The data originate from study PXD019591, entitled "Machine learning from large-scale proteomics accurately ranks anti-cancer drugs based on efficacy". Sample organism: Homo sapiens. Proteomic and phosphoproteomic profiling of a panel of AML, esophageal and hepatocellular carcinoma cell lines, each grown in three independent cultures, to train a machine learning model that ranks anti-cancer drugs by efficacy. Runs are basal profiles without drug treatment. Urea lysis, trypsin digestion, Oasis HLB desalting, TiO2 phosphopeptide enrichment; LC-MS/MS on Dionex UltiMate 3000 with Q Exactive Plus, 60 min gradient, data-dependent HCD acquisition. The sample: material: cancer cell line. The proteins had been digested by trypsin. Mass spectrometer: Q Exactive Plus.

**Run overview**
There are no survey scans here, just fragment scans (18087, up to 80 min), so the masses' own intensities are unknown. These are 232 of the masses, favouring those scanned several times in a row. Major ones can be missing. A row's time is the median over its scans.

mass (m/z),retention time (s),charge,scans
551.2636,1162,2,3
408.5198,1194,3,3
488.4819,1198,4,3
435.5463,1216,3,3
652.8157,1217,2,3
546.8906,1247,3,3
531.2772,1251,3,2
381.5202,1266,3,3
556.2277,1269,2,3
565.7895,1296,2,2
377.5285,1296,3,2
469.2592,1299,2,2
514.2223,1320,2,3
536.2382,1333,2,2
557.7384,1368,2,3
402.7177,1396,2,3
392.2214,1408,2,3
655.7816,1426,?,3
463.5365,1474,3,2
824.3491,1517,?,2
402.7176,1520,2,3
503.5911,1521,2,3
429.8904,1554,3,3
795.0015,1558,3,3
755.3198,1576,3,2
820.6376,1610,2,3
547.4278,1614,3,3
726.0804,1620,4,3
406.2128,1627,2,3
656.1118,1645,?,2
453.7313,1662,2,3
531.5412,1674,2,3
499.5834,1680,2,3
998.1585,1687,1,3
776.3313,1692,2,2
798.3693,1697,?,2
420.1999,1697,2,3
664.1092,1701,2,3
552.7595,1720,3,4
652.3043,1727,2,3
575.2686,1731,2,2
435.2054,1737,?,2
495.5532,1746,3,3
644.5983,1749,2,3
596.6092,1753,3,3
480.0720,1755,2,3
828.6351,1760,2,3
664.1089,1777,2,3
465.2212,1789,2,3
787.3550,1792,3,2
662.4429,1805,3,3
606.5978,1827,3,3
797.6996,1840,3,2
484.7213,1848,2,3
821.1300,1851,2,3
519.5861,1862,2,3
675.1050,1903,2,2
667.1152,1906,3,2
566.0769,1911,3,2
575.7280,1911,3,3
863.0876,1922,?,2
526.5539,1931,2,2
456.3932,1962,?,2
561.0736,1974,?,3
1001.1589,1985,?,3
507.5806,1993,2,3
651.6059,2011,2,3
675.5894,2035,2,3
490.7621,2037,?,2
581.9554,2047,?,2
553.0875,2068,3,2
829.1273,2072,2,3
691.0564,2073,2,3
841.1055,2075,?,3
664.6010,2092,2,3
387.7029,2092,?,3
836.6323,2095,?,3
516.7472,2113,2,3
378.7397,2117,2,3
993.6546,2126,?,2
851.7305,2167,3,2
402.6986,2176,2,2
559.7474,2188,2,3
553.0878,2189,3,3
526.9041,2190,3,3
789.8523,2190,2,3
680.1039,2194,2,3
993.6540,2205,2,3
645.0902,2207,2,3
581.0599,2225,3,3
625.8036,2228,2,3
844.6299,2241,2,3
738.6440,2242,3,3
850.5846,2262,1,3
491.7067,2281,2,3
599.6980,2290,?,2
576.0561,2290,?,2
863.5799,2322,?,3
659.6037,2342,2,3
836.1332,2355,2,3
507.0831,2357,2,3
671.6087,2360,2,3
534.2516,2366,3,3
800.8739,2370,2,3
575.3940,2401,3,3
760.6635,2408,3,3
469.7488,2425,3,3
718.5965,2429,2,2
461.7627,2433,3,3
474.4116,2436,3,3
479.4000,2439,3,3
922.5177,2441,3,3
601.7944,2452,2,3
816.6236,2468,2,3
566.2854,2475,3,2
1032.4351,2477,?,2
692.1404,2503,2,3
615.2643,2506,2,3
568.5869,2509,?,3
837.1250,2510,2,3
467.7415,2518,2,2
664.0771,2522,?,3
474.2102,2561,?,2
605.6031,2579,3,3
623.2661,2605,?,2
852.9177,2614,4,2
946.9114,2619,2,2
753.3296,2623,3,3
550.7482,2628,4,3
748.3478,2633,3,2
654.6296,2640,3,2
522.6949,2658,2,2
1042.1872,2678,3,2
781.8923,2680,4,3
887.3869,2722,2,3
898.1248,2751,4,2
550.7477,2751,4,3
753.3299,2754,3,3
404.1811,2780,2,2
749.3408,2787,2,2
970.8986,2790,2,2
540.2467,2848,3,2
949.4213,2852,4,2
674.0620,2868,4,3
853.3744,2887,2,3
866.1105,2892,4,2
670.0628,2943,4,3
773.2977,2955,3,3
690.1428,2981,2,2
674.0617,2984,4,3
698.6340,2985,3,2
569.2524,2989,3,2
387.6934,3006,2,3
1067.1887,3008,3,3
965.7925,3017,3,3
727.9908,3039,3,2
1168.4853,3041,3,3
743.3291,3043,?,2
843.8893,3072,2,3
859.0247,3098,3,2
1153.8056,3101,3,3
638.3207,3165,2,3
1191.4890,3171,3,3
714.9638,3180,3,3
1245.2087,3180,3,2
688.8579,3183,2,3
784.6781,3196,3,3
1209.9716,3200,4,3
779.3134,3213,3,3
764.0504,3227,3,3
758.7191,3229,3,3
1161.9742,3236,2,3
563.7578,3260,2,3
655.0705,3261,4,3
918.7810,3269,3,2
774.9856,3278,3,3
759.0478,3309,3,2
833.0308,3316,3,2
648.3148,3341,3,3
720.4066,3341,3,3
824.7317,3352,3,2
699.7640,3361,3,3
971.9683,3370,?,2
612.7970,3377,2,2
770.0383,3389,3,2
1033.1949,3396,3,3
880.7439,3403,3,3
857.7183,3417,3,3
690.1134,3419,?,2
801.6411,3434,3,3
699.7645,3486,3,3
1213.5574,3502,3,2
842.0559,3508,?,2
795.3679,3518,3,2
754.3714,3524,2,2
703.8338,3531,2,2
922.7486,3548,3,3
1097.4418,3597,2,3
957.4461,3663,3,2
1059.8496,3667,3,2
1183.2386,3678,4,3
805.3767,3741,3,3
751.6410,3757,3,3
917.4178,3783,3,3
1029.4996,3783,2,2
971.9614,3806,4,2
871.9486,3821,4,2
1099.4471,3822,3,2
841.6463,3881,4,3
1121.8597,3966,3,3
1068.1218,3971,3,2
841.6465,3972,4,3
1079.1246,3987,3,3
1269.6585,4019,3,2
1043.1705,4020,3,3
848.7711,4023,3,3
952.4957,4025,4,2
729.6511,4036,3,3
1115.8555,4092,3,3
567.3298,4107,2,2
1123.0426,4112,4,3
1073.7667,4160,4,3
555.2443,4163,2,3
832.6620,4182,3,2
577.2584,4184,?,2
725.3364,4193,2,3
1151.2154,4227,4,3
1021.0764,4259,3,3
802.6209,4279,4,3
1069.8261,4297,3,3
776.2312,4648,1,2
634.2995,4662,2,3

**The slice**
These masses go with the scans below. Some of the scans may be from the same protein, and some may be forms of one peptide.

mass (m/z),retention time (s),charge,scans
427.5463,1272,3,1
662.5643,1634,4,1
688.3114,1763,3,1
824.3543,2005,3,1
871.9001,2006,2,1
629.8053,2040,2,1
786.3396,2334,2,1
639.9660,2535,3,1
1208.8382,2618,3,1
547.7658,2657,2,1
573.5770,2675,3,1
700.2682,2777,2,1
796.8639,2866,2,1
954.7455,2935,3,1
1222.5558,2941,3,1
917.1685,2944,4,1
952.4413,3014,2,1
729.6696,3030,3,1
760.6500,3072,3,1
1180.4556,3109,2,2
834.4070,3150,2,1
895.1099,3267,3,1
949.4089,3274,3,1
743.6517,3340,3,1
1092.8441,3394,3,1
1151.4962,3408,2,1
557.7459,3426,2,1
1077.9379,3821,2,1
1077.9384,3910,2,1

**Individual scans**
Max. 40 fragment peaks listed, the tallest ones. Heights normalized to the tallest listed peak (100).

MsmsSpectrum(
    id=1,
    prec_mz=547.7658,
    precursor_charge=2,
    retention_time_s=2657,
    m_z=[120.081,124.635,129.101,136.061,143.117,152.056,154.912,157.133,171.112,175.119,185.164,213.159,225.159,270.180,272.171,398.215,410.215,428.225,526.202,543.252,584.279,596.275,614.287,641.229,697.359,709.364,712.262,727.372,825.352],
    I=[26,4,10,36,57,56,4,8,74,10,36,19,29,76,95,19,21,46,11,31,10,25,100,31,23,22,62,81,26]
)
Leading candidate: GLVLADSS[+79.9663]PR - 0.95 or GLVLADS[+79.9663]SPR - 0.05
The peaks do not settle the modification site.
From: Junctional cadherin 5-associated protein (JCAD, Q9P266)
Marked peaks (top candidate): y1 = 175.119, y2 = 272.171, y4 = 526.202, y5 = 641.229, y6 = 712.262, y7 = 825.352, b2 = 171.112, b3 = 270.180, y4-H3PO4 = 428.225, y5-H3PO4 = 543.252, y6-H3PO4 = 614.287, y7-H3PO4 = 727.372, a2 = 143.117, LV-CO internal = 185.164, LV internal = 213.159

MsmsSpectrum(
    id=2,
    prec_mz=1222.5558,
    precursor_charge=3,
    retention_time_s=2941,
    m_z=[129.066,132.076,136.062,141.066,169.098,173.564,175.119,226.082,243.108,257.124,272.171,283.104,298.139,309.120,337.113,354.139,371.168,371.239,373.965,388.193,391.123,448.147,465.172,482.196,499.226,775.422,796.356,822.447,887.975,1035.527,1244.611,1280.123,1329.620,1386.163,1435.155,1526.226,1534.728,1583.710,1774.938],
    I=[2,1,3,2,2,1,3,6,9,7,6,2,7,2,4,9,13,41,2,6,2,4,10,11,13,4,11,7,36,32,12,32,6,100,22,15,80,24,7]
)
Leading candidate: AGQNQPAEPDASAC[+57.0215]TPES[+79.9663]PQEELLSRPAPADVPR - 0.85
From: Junctional cadherin 5-associated protein (JCAD, Q9P266)
Marked peaks: y1 = 175.119, y2 = 272.171, y3 = 371.239, y8 = 822.447, y14++ = 775.422, y16 = 1774.938, y16++ = 887.975, y24++ = 1329.620, b2 = 129.066, b3 = 257.124, b4 = 371.168, b5 = 499.226, b8 = 796.356, y19-H3PO4++ = 1035.527, b4-NH3 = 354.139, b5-NH3 = 482.196, PAE internal = 298.139

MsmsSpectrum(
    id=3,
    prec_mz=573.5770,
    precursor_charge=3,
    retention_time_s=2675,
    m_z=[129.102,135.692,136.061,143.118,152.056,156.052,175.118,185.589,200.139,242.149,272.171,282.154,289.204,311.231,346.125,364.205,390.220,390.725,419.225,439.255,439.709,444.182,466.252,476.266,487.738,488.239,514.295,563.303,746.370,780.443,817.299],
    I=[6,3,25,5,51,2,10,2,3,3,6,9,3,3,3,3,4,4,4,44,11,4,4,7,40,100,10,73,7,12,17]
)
Leading candidate: S[+79.9663]ESWSEELQPGHPR - 0.55 or SES[+79.9663]WSEELQPGHPR - 0.25 or SESWS[+79.9663]EELQPGHPR - 0.10
The peaks do not settle the modification site.
From: Junctional cadherin 5-associated protein (JCAD, Q9P266)
Marked peaks (top candidate): y1 = 175.118, y2 = 272.171, y4 = 466.252, y5 = 563.303, y5++ = 282.154, b7-H3PO4 = 817.299, SEE internal = 346.125

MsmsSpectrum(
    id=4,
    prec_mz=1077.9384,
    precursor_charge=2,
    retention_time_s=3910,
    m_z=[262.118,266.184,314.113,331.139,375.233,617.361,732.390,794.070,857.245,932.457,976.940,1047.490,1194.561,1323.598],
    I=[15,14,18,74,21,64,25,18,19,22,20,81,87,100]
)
Leading candidate: NFS[+79.9663]C[+57.0215]GSVEFDEADLESLR - 0.80 or NFSC[+57.0215]GS[+79.9663]VEFDEADLESLR - 0.20
The peaks do not settle the modification site.
From: Pleckstrin homology-like domain family B member 2 (PHLDB2, Q86SQ0)
Marked peaks (top candidate): y3 = 375.233, y5 = 617.361, y6 = 732.390, y8 = 932.457, y9 = 1047.490, y10 = 1194.561, y11 = 1323.598, b2 = 262.118, b3-H3PO4 = 331.139

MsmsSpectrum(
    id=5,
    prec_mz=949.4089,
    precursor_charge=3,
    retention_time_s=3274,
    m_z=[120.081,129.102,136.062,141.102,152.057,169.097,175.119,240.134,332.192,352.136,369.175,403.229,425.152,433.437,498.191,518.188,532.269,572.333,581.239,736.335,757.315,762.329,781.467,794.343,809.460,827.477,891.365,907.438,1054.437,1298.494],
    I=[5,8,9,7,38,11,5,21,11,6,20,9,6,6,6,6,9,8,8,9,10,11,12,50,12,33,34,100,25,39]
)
Leading candidate: RS[+79.9663]TGVVNIPAAEC[+57.0215]LDEYEDDEAGQK - 0.60 or RST[+79.9663]GVVNIPAAEC[+57.0215]LDEYEDDEAGQK - 0.30
The peaks do not settle the modification site.
From: PRKC apoptosis WT1 regulator protein (PAWR, Q96IZ0)
Marked peaks (top candidate): y3 = 332.192, y4 = 403.229, y5 = 532.269, y7 = 762.329, y8 = 891.365, y9 = 1054.437, y11 = 1298.494, b3 = 425.152, b5 = 581.239, b7 = 794.343, b8 = 907.438, y1-H2O = 129.102, b8-H3PO4 = 809.460, PA-CO internal = 141.102, PA internal = 169.097, PAA internal = 240.134, PAAE internal = 369.175, EC[+57.0215]LD internal = 518.188

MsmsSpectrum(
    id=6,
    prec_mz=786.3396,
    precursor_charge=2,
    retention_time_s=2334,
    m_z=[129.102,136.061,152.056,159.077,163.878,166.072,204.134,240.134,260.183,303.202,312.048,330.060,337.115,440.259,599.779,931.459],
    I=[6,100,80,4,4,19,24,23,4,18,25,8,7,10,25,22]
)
Leading candidate: ASVESS[+79.9663]SGEAFHVGK - 0.60 or ASVES[+79.9663]SSGEAFHVGK - 0.20 or AS[+79.9663]VESSSGEAFHVGK - 0.05
The peaks do not settle the modification site.
From: Alpha-2-HS-glycoprotein (AHSG, P12763, Bos taurus), a common contaminant
Marked peaks (top candidate): y2 = 204.134, y3 = 303.202, y4 = 440.259, y9 = 931.459, b2 = 159.077, y1-H2O = 129.102, b3-H2O = 240.134

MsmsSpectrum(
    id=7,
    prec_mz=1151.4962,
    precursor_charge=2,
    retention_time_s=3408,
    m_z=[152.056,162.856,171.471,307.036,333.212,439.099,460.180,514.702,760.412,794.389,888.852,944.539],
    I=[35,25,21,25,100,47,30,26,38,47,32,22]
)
Leading candidate: AGGAGFGT[+79.9663]DGDDQEAINEAISVK - 0.60
From: NAD-dependent protein deacetylase sirtuin-1 (SIRT1, Q96EB6), if the peptide is right
Marked peaks: y3 = 333.212, y7 = 760.412, y9 = 944.539

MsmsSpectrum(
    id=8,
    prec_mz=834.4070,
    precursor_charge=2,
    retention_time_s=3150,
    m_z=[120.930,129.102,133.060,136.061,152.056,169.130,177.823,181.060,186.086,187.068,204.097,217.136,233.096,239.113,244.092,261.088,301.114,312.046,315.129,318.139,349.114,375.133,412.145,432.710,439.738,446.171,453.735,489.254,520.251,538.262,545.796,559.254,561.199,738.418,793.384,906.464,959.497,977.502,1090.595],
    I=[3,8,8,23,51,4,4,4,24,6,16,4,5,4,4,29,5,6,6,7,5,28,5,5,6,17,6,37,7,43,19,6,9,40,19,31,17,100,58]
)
Leading candidate: KM[+15.9949]EVEELS[+79.9663]PLALGR - 0.45
From: M-phase inducer phosphatase 2 (CDC25B, P30305), if the peptide is right
Marked peaks: y7 = 793.384, y8 = 906.464

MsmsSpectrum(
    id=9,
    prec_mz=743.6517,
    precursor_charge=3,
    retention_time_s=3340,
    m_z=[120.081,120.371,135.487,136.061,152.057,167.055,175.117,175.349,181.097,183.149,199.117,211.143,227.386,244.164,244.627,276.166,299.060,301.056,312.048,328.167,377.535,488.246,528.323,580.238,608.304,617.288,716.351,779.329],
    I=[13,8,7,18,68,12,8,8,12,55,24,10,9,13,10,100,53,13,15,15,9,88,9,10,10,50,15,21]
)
Leading candidate: PLPTFPTSEC[+57.0215]TS[+79.9663]DVEPDTR - 0.45 or PLPTFPTSEC[+57.0215]T[+79.9663]SDVEPDTR - 0.15 or PLPT[+79.9663]FPTSEC[+57.0215]TSDVEPDTR - 0.15 or PLPTFPTS[+79.9663]EC[+57.0215]TSDVEPDTR - 0.10
The peaks do not settle the modification site.
From: ATP-dependent RNA helicase DDX54 (DDX54, Q8TDD1)
Marked peaks (top candidate): y1 = 175.117, y2 = 276.166, y4 = 488.246, y4++ = 244.627, y5 = 617.288, y6 = 716.351, b2 = 211.143, a2 = 183.149, imm F = 120.081

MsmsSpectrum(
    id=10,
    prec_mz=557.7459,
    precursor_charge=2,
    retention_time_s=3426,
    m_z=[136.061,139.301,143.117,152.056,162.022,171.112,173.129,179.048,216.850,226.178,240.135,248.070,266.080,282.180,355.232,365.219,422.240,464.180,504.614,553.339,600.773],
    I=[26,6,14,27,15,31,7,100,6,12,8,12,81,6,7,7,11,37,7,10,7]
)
Leading candidate: VAS[+79.9663]ISLPTSC[+57.0215] - 0.55 or VASIS[+79.9663]LPTSC[+57.0215] - 0.40
The peaks do not settle the modification site.
From: Serine protease 1 (PRSS1, P00760, Bos taurus), a common contaminant
Marked peaks (top candidate): y1 = 179.048, y2 = 266.080, y4 = 464.180, b2 = 171.112, y2-H2O = 248.070, b3-H3PO4 = 240.135, b6-H3PO4 = 553.339, a2 = 143.117

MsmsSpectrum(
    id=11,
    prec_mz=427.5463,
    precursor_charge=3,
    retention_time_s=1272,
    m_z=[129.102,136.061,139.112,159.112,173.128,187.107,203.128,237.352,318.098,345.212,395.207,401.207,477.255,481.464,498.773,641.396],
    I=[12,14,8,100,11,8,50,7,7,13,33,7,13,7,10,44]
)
Leading candidate: SVAS[+79.9663]SQPAKPTK - 0.55 or SVASS[+79.9663]QPAKPTK - 0.30
The peaks do not settle the modification site.
From: Tight junction protein 1 (TJP1, Q07157)
Marked peaks (top candidate): y3 = 345.212, y6 = 641.396, b2 = 187.107, y1-H2O = 129.102, y10-H3PO4++ = 498.773, a2 = 159.112

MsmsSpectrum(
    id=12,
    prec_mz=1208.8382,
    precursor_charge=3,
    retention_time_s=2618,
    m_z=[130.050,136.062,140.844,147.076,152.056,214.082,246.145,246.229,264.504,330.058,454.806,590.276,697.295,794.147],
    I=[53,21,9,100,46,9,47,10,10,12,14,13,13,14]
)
Leading candidate: ESVSPENNEEGGNDNQDNENPGNTNC[+57.0215]HDVVLVQ - 0.60
From: Opioid growth factor receptor-like protein 1 (OGFRL1, Q5TC84), if the peptide is right
Marked peaks: y1 = 147.076, y2 = 246.145, y1-NH3 = 130.050

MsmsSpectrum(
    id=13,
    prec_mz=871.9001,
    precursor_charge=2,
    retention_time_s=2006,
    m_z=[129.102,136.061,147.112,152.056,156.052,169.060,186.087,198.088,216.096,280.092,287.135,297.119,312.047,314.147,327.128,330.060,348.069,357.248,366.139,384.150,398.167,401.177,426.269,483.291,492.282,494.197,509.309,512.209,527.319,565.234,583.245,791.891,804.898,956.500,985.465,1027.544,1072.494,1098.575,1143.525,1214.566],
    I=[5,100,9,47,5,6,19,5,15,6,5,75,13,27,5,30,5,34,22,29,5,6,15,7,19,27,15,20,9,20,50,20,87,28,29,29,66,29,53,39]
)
Leading candidate: QGQSQAASSSSVTS[+79.9663]PIK - 0.95
From: Cyclin-T2 (CCNT2, O60583)
Marked peaks: y1 = 147.112, y3 = 357.248, y9 = 985.465, y10 = 1072.494, y11 = 1143.525, y12 = 1214.566, b2 = 186.087, b3 = 314.147, b4 = 401.177, y1-H2O = 129.102, y4-H3PO4 = 426.269, y5-H3PO4 = 527.319, b2-NH3 = 169.060, b3-NH3 = 297.119, b4-NH3 = 384.150, b5-NH3 = 512.209, b6-NH3 = 583.245, QS-H2O internal = 198.088, QS internal = 216.096, SQA internal = 287.135

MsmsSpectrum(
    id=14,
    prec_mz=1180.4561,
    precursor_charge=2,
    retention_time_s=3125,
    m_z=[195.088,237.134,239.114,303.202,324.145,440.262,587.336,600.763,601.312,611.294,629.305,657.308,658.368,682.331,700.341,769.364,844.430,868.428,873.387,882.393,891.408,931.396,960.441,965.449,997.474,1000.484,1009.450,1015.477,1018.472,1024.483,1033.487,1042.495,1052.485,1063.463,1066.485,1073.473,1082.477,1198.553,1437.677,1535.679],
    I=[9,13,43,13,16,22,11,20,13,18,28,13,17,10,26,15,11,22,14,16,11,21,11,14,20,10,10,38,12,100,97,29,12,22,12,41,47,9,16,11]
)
Leading candidate: HTFSGVAS[+79.9663]VES[+79.9663]SS[+79.9663]GEAFHVGK - 0.50 or HTFSGVAS[+79.9663]VES[+79.9663]S[+79.9663]SGEAFHVGK - 0.40 or HTFSGVASVES[+79.9663]S[+79.9663]S[+79.9663]GEAFHVGK - 0.05
The peaks do not settle the modification site.
From: Alpha-2-HS-glycoprotein (AHSG, P12763, Bos taurus), a common contaminant
Marked peaks (top candidate): y3 = 303.202, y4 = 440.262, y5 = 587.336, y6 = 658.368, y8 = 844.430, b2 = 239.114, b6 = 629.305, b7 = 700.341, y10-H3PO4 = 1000.484, b6-H2O = 611.294, b7-H2O = 682.331, b8-H3PO4 = 769.364, b9-H3PO4 = 868.428, b10-H3PO4 = 997.474, a6 = 601.312

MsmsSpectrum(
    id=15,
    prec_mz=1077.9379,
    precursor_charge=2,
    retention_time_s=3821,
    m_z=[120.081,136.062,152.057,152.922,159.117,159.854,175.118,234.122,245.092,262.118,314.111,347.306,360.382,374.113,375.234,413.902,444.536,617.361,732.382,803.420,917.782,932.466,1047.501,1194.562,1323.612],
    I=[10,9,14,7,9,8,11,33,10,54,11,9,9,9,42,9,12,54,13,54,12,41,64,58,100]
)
Leading candidate: NFS[+79.9663]C[+57.0215]GSVEFDEADLESLR - 0.55 or NFSC[+57.0215]GS[+79.9663]VEFDEADLESLR - 0.45
The peaks do not settle the modification site.
From: Pleckstrin homology-like domain family B member 2 (PHLDB2, Q86SQ0)
Marked peaks (top candidate): y1 = 175.118, y3 = 375.234, y5 = 617.361, y6 = 732.382, y7 = 803.420, y8 = 932.466, y9 = 1047.501, y10 = 1194.562, y11 = 1323.612, b2 = 262.118, b2-NH3 = 245.092, a2 = 234.122, imm F = 120.081

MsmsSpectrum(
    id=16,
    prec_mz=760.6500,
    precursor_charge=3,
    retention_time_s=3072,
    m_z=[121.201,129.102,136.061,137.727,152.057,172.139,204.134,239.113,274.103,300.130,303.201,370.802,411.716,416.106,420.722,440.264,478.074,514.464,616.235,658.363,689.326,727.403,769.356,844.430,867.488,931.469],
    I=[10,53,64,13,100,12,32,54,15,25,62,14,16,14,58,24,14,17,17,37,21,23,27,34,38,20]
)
Leading candidate: HTFSGVAS[+79.9663]VES[+79.9663]SSGEAFHVGK - 0.20 or HTFS[+79.9663]GVASVES[+79.9663]SSGEAFHVGK - 0.20 or HTFSGVAS[+79.9663]VESS[+79.9663]SGEAFHVGK - 0.10 or HTFS[+79.9663]GVASVESS[+79.9663]SGEAFHVGK - 0.10
The peaks do not settle the modification site.
From: Alpha-2-HS-glycoprotein (AHSG, P12763, Bos taurus), a common contaminant, if the peptide is right
Marked peaks (top candidate): y2 = 204.134, y3 = 303.201, y4 = 440.264, y6 = 658.363, y8 = 844.430, y9 = 931.469, b2 = 239.113, y1-H2O = 129.102, b8-H3PO4 = 769.356, SGE internal = 274.103

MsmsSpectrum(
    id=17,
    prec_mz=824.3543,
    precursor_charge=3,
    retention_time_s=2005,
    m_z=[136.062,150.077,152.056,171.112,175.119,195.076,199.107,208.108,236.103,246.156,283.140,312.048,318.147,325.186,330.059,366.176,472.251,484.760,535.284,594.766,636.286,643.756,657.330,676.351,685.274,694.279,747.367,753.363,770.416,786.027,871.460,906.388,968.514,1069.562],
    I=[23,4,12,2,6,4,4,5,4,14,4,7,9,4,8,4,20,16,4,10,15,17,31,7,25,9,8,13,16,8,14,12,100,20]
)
Leading candidate: SS[+79.9663]PVNNHHS[+79.9663]PGQTPTLGQPEAR - 0.65 or S[+79.9663]SPVNNHHS[+79.9663]PGQTPTLGQPEAR - 0.15 or S[+79.9663]S[+79.9663]PVNNHHSPGQTPTLGQPEAR - 0.10
The peaks do not settle the modification site.
From: Centrosomal protein of 170 kDa (CEP170, Q5SW79) (or a close relative)
Marked peaks (top candidate): y1 = 175.119, y2 = 246.156, y4 = 472.251, y6 = 657.330, y7 = 770.416, y8 = 871.460, y9 = 968.514, y9++ = 484.760, y10 = 1069.562, y10++ = 535.284, y13++ = 676.351, LG internal = 171.112, TP internal = 199.107, PGQ internal = 283.140

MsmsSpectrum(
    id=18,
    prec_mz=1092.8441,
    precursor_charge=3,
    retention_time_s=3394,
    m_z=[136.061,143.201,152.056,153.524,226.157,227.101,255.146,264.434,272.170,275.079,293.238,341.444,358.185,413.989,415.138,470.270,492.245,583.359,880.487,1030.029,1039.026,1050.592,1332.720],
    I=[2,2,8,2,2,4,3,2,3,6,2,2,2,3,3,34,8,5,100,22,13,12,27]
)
Leading candidate: NC[+57.0215]VGSSLPEASPPAPEPSS[+79.9663]PNAAVPEAIPTPR - 0.60 or NC[+57.0215]VGSSLPEAS[+79.9663]PPAPEPSSPNAAVPEAIPTPR - 0.15 or NC[+57.0215]VGSSLPEASPPAPEPS[+79.9663]SPNAAVPEAIPTPR - 0.10
The peaks do not settle the modification site.
From: SCAN domain-containing protein 1 (SCAND1, P57086), if the peptide is right
Marked peaks (top candidate): y2 = 272.170, y4 = 470.270, y5 = 583.359, y8 = 880.487, y10 = 1050.592, y13 = 1332.720, b2 = 275.079, y2-NH3 = 255.146, y21-H3PO4++ = 1039.026, PE internal = 227.101, PPAPE internal = 492.245

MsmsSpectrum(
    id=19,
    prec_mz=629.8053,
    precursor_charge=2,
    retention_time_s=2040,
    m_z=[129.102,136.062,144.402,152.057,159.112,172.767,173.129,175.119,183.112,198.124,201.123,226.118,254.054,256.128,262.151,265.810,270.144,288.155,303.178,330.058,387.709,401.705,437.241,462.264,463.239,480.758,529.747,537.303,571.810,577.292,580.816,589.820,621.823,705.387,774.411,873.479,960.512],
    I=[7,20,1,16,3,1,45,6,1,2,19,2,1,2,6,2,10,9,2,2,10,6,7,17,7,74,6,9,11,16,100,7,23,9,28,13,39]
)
Leading candidate: SLSVS[+79.9663]KDSISR - 0.99
From: Junctional cadherin 5-associated protein (JCAD, Q9P266)
Marked peaks: y1 = 175.119, y2 = 262.151, y4 = 462.264, y5 = 577.292, y6 = 705.387, y9++ = 529.747, b2 = 201.123, b3 = 288.155, y7-H3PO4 = 774.411, y7-H3PO4++ = 387.709, y8-H3PO4 = 873.479, y8-H3PO4++ = 437.241, y9-H3PO4 = 960.512, y9-H3PO4++ = 480.758, y10-H3PO4++ = 537.303, b2-H2O = 183.112, b3-H2O = 270.144, a2 = 173.129, p-H3PO4++ = 580.816

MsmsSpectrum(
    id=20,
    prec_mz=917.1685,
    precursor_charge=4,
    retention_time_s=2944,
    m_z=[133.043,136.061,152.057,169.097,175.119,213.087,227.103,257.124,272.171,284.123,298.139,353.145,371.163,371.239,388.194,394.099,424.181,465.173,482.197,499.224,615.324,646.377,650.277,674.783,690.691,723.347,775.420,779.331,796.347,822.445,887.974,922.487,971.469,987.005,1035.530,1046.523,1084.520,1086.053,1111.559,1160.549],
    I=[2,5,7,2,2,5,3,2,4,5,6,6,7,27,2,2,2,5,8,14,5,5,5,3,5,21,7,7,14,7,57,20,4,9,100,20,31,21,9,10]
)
The same neutral mass as scan 2, at another charge and at about the same time. Shared peaks include that scan's b4, b5, y1, y2, y3, y8, y14++ and y16++.
Leading candidate: AGQNQPAEPDASAC[+57.0215]TPES[+79.9663]PQEELLSRPAPADVPR - 0.90
From: Junctional cadherin 5-associated protein (JCAD, Q9P266)
Marked peaks: y1 = 175.119, y2 = 272.171, y3 = 371.239, y8 = 822.445, y12++ = 646.377, y14++ = 775.420, y16++ = 887.974, y17++ = 971.469, y19++ = 1084.520, y19+++ = 723.347, b3 = 257.124, b4 = 371.163, b5 = 499.224, y17-H3PO4++ = 922.487, y18-H3PO4++ = 987.005, y19-H3PO4++ = 1035.530, y20-H3PO4++ = 1086.053, b5-NH3 = 482.197, b8-NH3 = 779.331, PA internal = 169.097, PD internal = 213.087, EP internal = 227.103, PDA internal = 284.123, PAE internal = 298.139, PES[+79.9663] internal = 394.099, imm C(cam) = 133.043

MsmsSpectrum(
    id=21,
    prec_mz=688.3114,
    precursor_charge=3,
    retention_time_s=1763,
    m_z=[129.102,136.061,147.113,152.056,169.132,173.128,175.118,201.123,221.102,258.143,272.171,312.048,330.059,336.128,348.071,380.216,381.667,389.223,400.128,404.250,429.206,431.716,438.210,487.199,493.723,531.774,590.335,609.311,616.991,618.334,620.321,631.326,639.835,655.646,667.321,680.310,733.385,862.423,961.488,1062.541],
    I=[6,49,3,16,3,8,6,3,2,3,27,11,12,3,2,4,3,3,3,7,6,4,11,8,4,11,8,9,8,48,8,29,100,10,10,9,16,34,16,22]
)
Leading candidate: IGS[+79.9663]GRSS[+79.9663]PVTVNQTDKEK - 0.45 or IGSGRS[+79.9663]S[+79.9663]PVTVNQTDKEK - 0.30 or IGS[+79.9663]GRS[+79.9663]SPVTVNQTDKEK - 0.10
The peaks do not settle the modification site.
From: Neuron navigator 3 (NAV3, Q8IVL0)
Marked peaks (top candidate): y1 = 147.113, y3 = 404.250, y5 = 620.321, y7 = 862.423, y7++ = 431.716, y8 = 961.488, y9 = 1062.541, y9++ = 531.774, y1-H2O = 129.102, y2-H2O = 258.143, p-H3PO4+++ = 655.646

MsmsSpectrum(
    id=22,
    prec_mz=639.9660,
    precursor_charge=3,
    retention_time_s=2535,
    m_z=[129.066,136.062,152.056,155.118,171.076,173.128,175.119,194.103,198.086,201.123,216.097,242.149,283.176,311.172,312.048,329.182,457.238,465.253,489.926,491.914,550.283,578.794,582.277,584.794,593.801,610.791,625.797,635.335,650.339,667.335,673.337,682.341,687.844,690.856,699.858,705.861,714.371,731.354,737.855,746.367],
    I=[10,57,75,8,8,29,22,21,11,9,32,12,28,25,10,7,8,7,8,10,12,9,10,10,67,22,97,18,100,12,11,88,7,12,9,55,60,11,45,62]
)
Leading candidate: AGSLQLSSM[+15.9949]S[+79.9663]AGNSSLRR - 0.25 or AGSLQLSSM[+15.9949]SAGNSS[+79.9663]LRR - 0.20 or AGSLQLSSM[+15.9949]SAGNS[+79.9663]SLRR - 0.20 or AGSLQLSS[+79.9663]M[+15.9949]SAGNSSLRR - 0.15
The peaks do not settle the modification site.
From: Cordon-bleu protein-like 1 (COBLL1, Q53SF7), if the peptide is right
Marked peaks (top candidate): y1 = 175.119, b2 = 129.066, b3 = 216.097, b4 = 329.182, b5 = 457.238, y9-H3PO4++ = 465.253, y11-H3PO4++ = 582.277, y12-H3PO4++ = 625.797, y13-H3PO4++ = 682.341, y14-H3PO4++ = 746.367, b3-H2O = 198.086, b4-H2O = 311.172

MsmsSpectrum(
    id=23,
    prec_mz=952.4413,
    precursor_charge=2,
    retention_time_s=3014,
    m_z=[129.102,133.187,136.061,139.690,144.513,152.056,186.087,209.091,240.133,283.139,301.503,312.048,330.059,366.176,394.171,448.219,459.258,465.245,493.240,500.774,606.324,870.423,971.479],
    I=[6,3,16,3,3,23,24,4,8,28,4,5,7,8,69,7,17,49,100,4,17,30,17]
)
Leading candidate: [-17.0265]-QPGQVIGATTPSTGS[+79.9663]PTNK - 0.65 or [-17.0265]-QPGQVIGATTPS[+79.9663]TGSPTNK - 0.15 or [-17.0265]-QPGQVIGATTPST[+79.9663]GSPTNK - 0.10
The peaks do not settle the modification site.
From: YEATS domain-containing protein 2 (YEATS2, Q9ULM3)
Marked peaks (top candidate): y4 = 459.258, b2 = 209.091, b4 = 394.171, b5 = 493.240, b6 = 606.324, y1-H2O = 129.102, y9-H3PO4 = 870.423, y10-H3PO4 = 971.479, a4 = 366.176, a5 = 465.245, GQ internal = 186.087, PGQ internal = 283.139

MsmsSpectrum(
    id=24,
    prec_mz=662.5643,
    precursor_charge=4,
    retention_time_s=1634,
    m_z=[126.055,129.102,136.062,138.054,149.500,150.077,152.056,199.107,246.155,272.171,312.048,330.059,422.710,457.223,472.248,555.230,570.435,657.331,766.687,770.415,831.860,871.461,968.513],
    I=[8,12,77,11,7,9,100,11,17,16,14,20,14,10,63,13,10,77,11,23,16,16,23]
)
Leading candidate: QKSSPVNNHHS[+79.9663]PGQTPTLGQPEAR - 0.35 or QKSS[+79.9663]PVNNHHSPGQTPTLGQPEAR - 0.30 or QKSSPVNNHHSPGQT[+79.9663]PTLGQPEAR - 0.15 or QKS[+79.9663]SPVNNHHSPGQTPTLGQPEAR - 0.05
The peaks do not settle the modification site.
From: Centrosomal protein of 170 kDa (CEP170, Q5SW79) (or a close relative)
Marked peaks (top candidate): y2 = 246.155, y4 = 472.248, y6 = 657.331, y7 = 770.415, y8 = 871.461, y9 = 968.513, b15-NH3++ = 831.860, TP internal = 199.107

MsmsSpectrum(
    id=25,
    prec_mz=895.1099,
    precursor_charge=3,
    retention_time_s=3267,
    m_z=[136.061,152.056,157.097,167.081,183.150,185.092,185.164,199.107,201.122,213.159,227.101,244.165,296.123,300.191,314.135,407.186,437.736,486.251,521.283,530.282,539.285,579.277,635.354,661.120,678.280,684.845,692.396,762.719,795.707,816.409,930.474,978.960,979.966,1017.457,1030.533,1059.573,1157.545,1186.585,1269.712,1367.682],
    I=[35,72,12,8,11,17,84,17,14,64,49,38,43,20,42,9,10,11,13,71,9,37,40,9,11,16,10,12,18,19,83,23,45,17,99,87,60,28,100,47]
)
Leading candidate: VLSPESLSC[+57.0215]TEIPIPLNERHS[+79.9663]PK - 0.90
From: Junctional cadherin 5-associated protein (JCAD, Q9P266)
Marked peaks: y2 = 244.165, y9 = 1157.545, y9++ = 579.277, y11 = 1367.682, b2 = 213.159, b3 = 300.191, y3-H3PO4++ = 157.097, y9-H3PO4 = 1059.573, y9-H3PO4++ = 530.282, y11-H3PO4 = 1269.712, y11-H3PO4++ = 635.354, y16-H3PO4++ = 930.474, y18-H3PO4++ = 1030.533, a2 = 185.164, SP-H2O internal = 167.081, SP internal = 185.092, PE-CO internal = 199.107, LS internal = 201.122, PE internal = 227.101, SPE-H2O internal = 296.123, SPE internal = 314.135

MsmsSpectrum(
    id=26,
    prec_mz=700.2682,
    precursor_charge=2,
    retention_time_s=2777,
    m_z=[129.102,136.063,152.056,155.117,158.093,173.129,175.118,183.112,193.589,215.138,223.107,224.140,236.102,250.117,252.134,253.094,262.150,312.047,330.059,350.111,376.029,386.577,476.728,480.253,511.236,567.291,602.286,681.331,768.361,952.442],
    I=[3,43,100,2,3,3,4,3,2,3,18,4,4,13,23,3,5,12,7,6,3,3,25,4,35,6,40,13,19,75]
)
Leading candidate: S[+79.9663]LS[+79.9663]PSSNSAFSR - 0.99
From: Junctional cadherin 5-associated protein (JCAD, Q9P266)
Marked peaks: y1 = 175.118, y2 = 262.150, y4 = 480.253, y5 = 567.291, y6 = 681.331, y7 = 768.361, y9 = 952.442, y9++ = 476.728, y1-NH3 = 158.093, y10-H3PO4++ = 511.236, b2-H3PO4 = 183.112, b3-H3PO4 = 350.111, a2 = 253.094

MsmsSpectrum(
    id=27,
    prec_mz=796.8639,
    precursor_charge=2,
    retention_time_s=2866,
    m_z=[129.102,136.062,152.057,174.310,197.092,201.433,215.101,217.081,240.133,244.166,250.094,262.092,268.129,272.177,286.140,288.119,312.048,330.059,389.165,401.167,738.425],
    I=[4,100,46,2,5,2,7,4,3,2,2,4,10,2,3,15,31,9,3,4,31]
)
Leading candidate: [+42.0106]-ATADTPAPASSGLS[+79.9663]PK - 0.55 or [+42.0106]-ATADTPAPASS[+79.9663]GLSPK - 0.10 or [+42.0106]-ATADTPAPAS[+79.9663]SGLSPK - 0.10 or [+42.0106]-ATADT[+79.9663]PAPASSGLSPK - 0.10
The peaks do not settle the modification site.
From: Zinc finger C3H1 domain-containing protein (ZFC3H1, O60293)
Marked peaks (top candidate): y2 = 244.166, b2 = 215.101, b3 = 286.140, b4 = 401.167, y1-H2O = 129.102, b2-H2O = 197.092, b3-H2O = 268.129

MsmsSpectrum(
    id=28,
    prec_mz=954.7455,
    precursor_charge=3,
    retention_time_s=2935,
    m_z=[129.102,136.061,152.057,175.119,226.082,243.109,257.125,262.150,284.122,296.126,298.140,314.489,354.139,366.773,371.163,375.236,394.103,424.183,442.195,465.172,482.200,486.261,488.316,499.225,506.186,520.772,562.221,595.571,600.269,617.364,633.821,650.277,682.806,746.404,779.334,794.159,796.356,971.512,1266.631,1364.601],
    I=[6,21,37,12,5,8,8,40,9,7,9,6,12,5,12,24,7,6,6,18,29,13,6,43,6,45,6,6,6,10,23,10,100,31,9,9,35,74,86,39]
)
Compared with scan 20, this peptide measures about 803.43 Da lighter. The peaks in common include scan 20's b3, b4, b5 and y1. Shifted by that mass, divided by the ion's charge: that scan's y16++ to 486.261 (y8++ here), y19++ to 682.806 (y11++ here).
Leading candidate: AGQNQPAEPDASAC[+57.0215]TPES[+79.9663]PQEELLSR - 0.99
From: Junctional cadherin 5-associated protein (JCAD, Q9P266)
Marked peaks: y1 = 175.119, y2 = 262.150, y3 = 375.236, y4 = 488.316, y5 = 617.364, y6 = 746.404, y8 = 971.512, y8++ = 486.261, y11 = 1364.601, y11++ = 682.806, b3 = 257.125, b4 = 371.163, b5 = 499.225, b8 = 796.356, y9-H3PO4++ = 520.772, y11-H3PO4 = 1266.631, y11-H3PO4++ = 633.821, b4-NH3 = 354.139, b5-NH3 = 482.200, b8-NH3 = 779.334, QN internal = 243.109, PDA internal = 284.122, PAE internal = 298.140, PES[+79.9663] internal = 394.103, PDASA internal = 442.195

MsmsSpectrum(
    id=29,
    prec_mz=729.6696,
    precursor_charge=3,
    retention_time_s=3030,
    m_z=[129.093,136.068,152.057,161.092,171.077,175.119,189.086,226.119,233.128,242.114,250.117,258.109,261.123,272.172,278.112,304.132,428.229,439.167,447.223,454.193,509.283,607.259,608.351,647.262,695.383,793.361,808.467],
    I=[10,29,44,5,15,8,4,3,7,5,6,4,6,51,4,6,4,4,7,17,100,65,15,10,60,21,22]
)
Leading candidate: TSASEGNPYVSSTLSVPAS[+79.9663]PR - 0.90
From: Pleckstrin homology-like domain family B member 2 (PHLDB2, Q86SQ0)
Marked peaks: y1 = 175.119, y2 = 272.172, y3 = 439.167, y5 = 607.259, y5++ = 304.132, y7 = 793.361, b2 = 189.086, b7 = 647.262, y5-H3PO4 = 509.283, y6-H3PO4 = 608.351, y7-H3PO4 = 695.383, y8-H3PO4 = 808.467, b2-H2O = 171.077, b3-H2O = 242.114, a2 = 161.092, PY-CO internal = 233.128, PY internal = 261.123, PYVS internal = 447.223

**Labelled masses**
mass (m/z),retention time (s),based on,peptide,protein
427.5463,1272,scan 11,SVAS[+79.9663]SQPAKPTK (site uncertain),TJP1
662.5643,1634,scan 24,QKSSPVNNHHS[+79.9663]PGQTPTLGQPEAR (site uncertain),CEP170 (or a close relative)
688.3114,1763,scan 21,IGS[+79.9663]GRSS[+79.9663]PVTVNQTDKEK (site uncertain),NAV3
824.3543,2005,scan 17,SS[+79.9663]PVNNHHS[+79.9663]PGQTPTLGQPEAR (site uncertain),CEP170 (or a close relative)
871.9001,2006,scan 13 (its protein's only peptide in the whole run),QGQSQAASSSSVTS[+79.9663]PIK,CCNT2 (rests on one peptide)
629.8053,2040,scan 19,SLSVS[+79.9663]KDSISR,JCAD
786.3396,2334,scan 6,ASVESS[+79.9663]SGEAFHVGK (site uncertain),"AHSG of Bos taurus, a contaminant"
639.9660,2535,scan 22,AGSLQLSSM[+15.9949]S[+79.9663]AGNSSLRR (only a guess),"COBLL1, if the peptide is right"
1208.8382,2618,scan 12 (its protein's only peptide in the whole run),ESVSPENNEEGGNDNQDNENPGNTNC[+57.0215]HDVVLVQ (uncertain),"OGFRL1, if the peptide is right (rests on one peptide)"
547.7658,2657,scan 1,GLVLADSS[+79.9663]PR (site uncertain),JCAD
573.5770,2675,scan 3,S[+79.9663]ESWSEELQPGHPR (site uncertain),JCAD
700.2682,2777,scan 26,S[+79.9663]LS[+79.9663]PSSNSAFSR,JCAD
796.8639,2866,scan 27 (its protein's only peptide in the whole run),[+42.0106]-ATADTPAPASSGLS[+79.9663]PK (site uncertain),ZFC3H1 (rests on one peptide)
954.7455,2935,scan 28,AGQNQPAEPDASAC[+57.0215]TPES[+79.9663]PQEELLSR,JCAD
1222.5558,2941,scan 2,AGQNQPAEPDASAC[+57.0215]TPES[+79.9663]PQEELLSRPAPADVPR,JCAD
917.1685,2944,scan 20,AGQNQPAEPDASAC[+57.0215]TPES[+79.9663]PQEELLSRPAPADVPR,JCAD
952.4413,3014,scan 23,[-17.0265]-QPGQVIGATTPSTGS[+79.9663]PTNK (site uncertain),YEATS2
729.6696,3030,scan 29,TSASEGNPYVSSTLSVPAS[+79.9663]PR,PHLDB2
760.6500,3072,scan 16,HTFSGVAS[+79.9663]VES[+79.9663]SSGEAFHVGK (only a guess),"AHSG of Bos taurus, a contaminant, if the peptide is right"
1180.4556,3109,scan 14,HTFSGVAS[+79.9663]VES[+79.9663]SS[+79.9663]GEAFHVGK (site uncertain),"AHSG of Bos taurus, a contaminant"
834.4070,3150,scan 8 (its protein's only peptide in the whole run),KM[+15.9949]EVEELS[+79.9663]PLALGR (only a guess),"CDC25B, if the peptide is right (rests on one peptide)"
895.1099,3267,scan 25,VLSPESLSC[+57.0215]TEIPIPLNERHS[+79.9663]PK,JCAD
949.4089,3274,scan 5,RS[+79.9663]TGVVNIPAAEC[+57.0215]LDEYEDDEAGQK (site uncertain),PAWR
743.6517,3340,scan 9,PLPTFPTSEC[+57.0215]TS[+79.9663]DVEPDTR (site uncertain),DDX54
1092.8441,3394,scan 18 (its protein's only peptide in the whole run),NC[+57.0215]VGSSLPEASPPAPEPSS[+79.9663]PNAAVPEAIPTPR (uncertain),"SCAND1, if the peptide is right (rests on one peptide)"
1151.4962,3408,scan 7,AGGAGFGT[+79.9663]DGDDQEAINEAISVK (uncertain),"SIRT1, if the peptide is right"
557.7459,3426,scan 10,VAS[+79.9663]ISLPTSC[+57.0215] (site uncertain),"PRSS1 of Bos taurus, a contaminant"
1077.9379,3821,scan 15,NFS[+79.9663]C[+57.0215]GSVEFDEADLESLR (site uncertain),PHLDB2
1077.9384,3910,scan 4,NFS[+79.9663]C[+57.0215]GSVEFDEADLESLR (site uncertain),PHLDB2

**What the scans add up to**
- Scans 1, 2, 3, 19, 20, 25, 26 and 28: 7 peptides of Junctional cadherin 5-associated protein (JCAD, Q9P266). These scans cover residues 235-257, 489-498, 755-766, 913-926, 1106-1139 and 1317-1327 of its 1359 residues.
- Scans 4, 15 and 29: 2 peptides of Pleckstrin homology-like domain family B member 2 (PHLDB2, Q86SQ0). These scans cover residues 316-336 and 382-399 of its 1253 residues.
- Scans 6 and 14: 2 peptides of Alpha-2-HS-glycoprotein (AHSG, P12763, Bos taurus), a common contaminant. These scans cover residues 313-333 of its 359 residues. Scan 16 may belong here too.
- Scans 17 and 24: 2 peptides of Centrosomal protein of 170 kDa (CEP170, Q5SW79). These scans cover residues 1519-1542 of its 1584 residues. Each could also come from a close relative.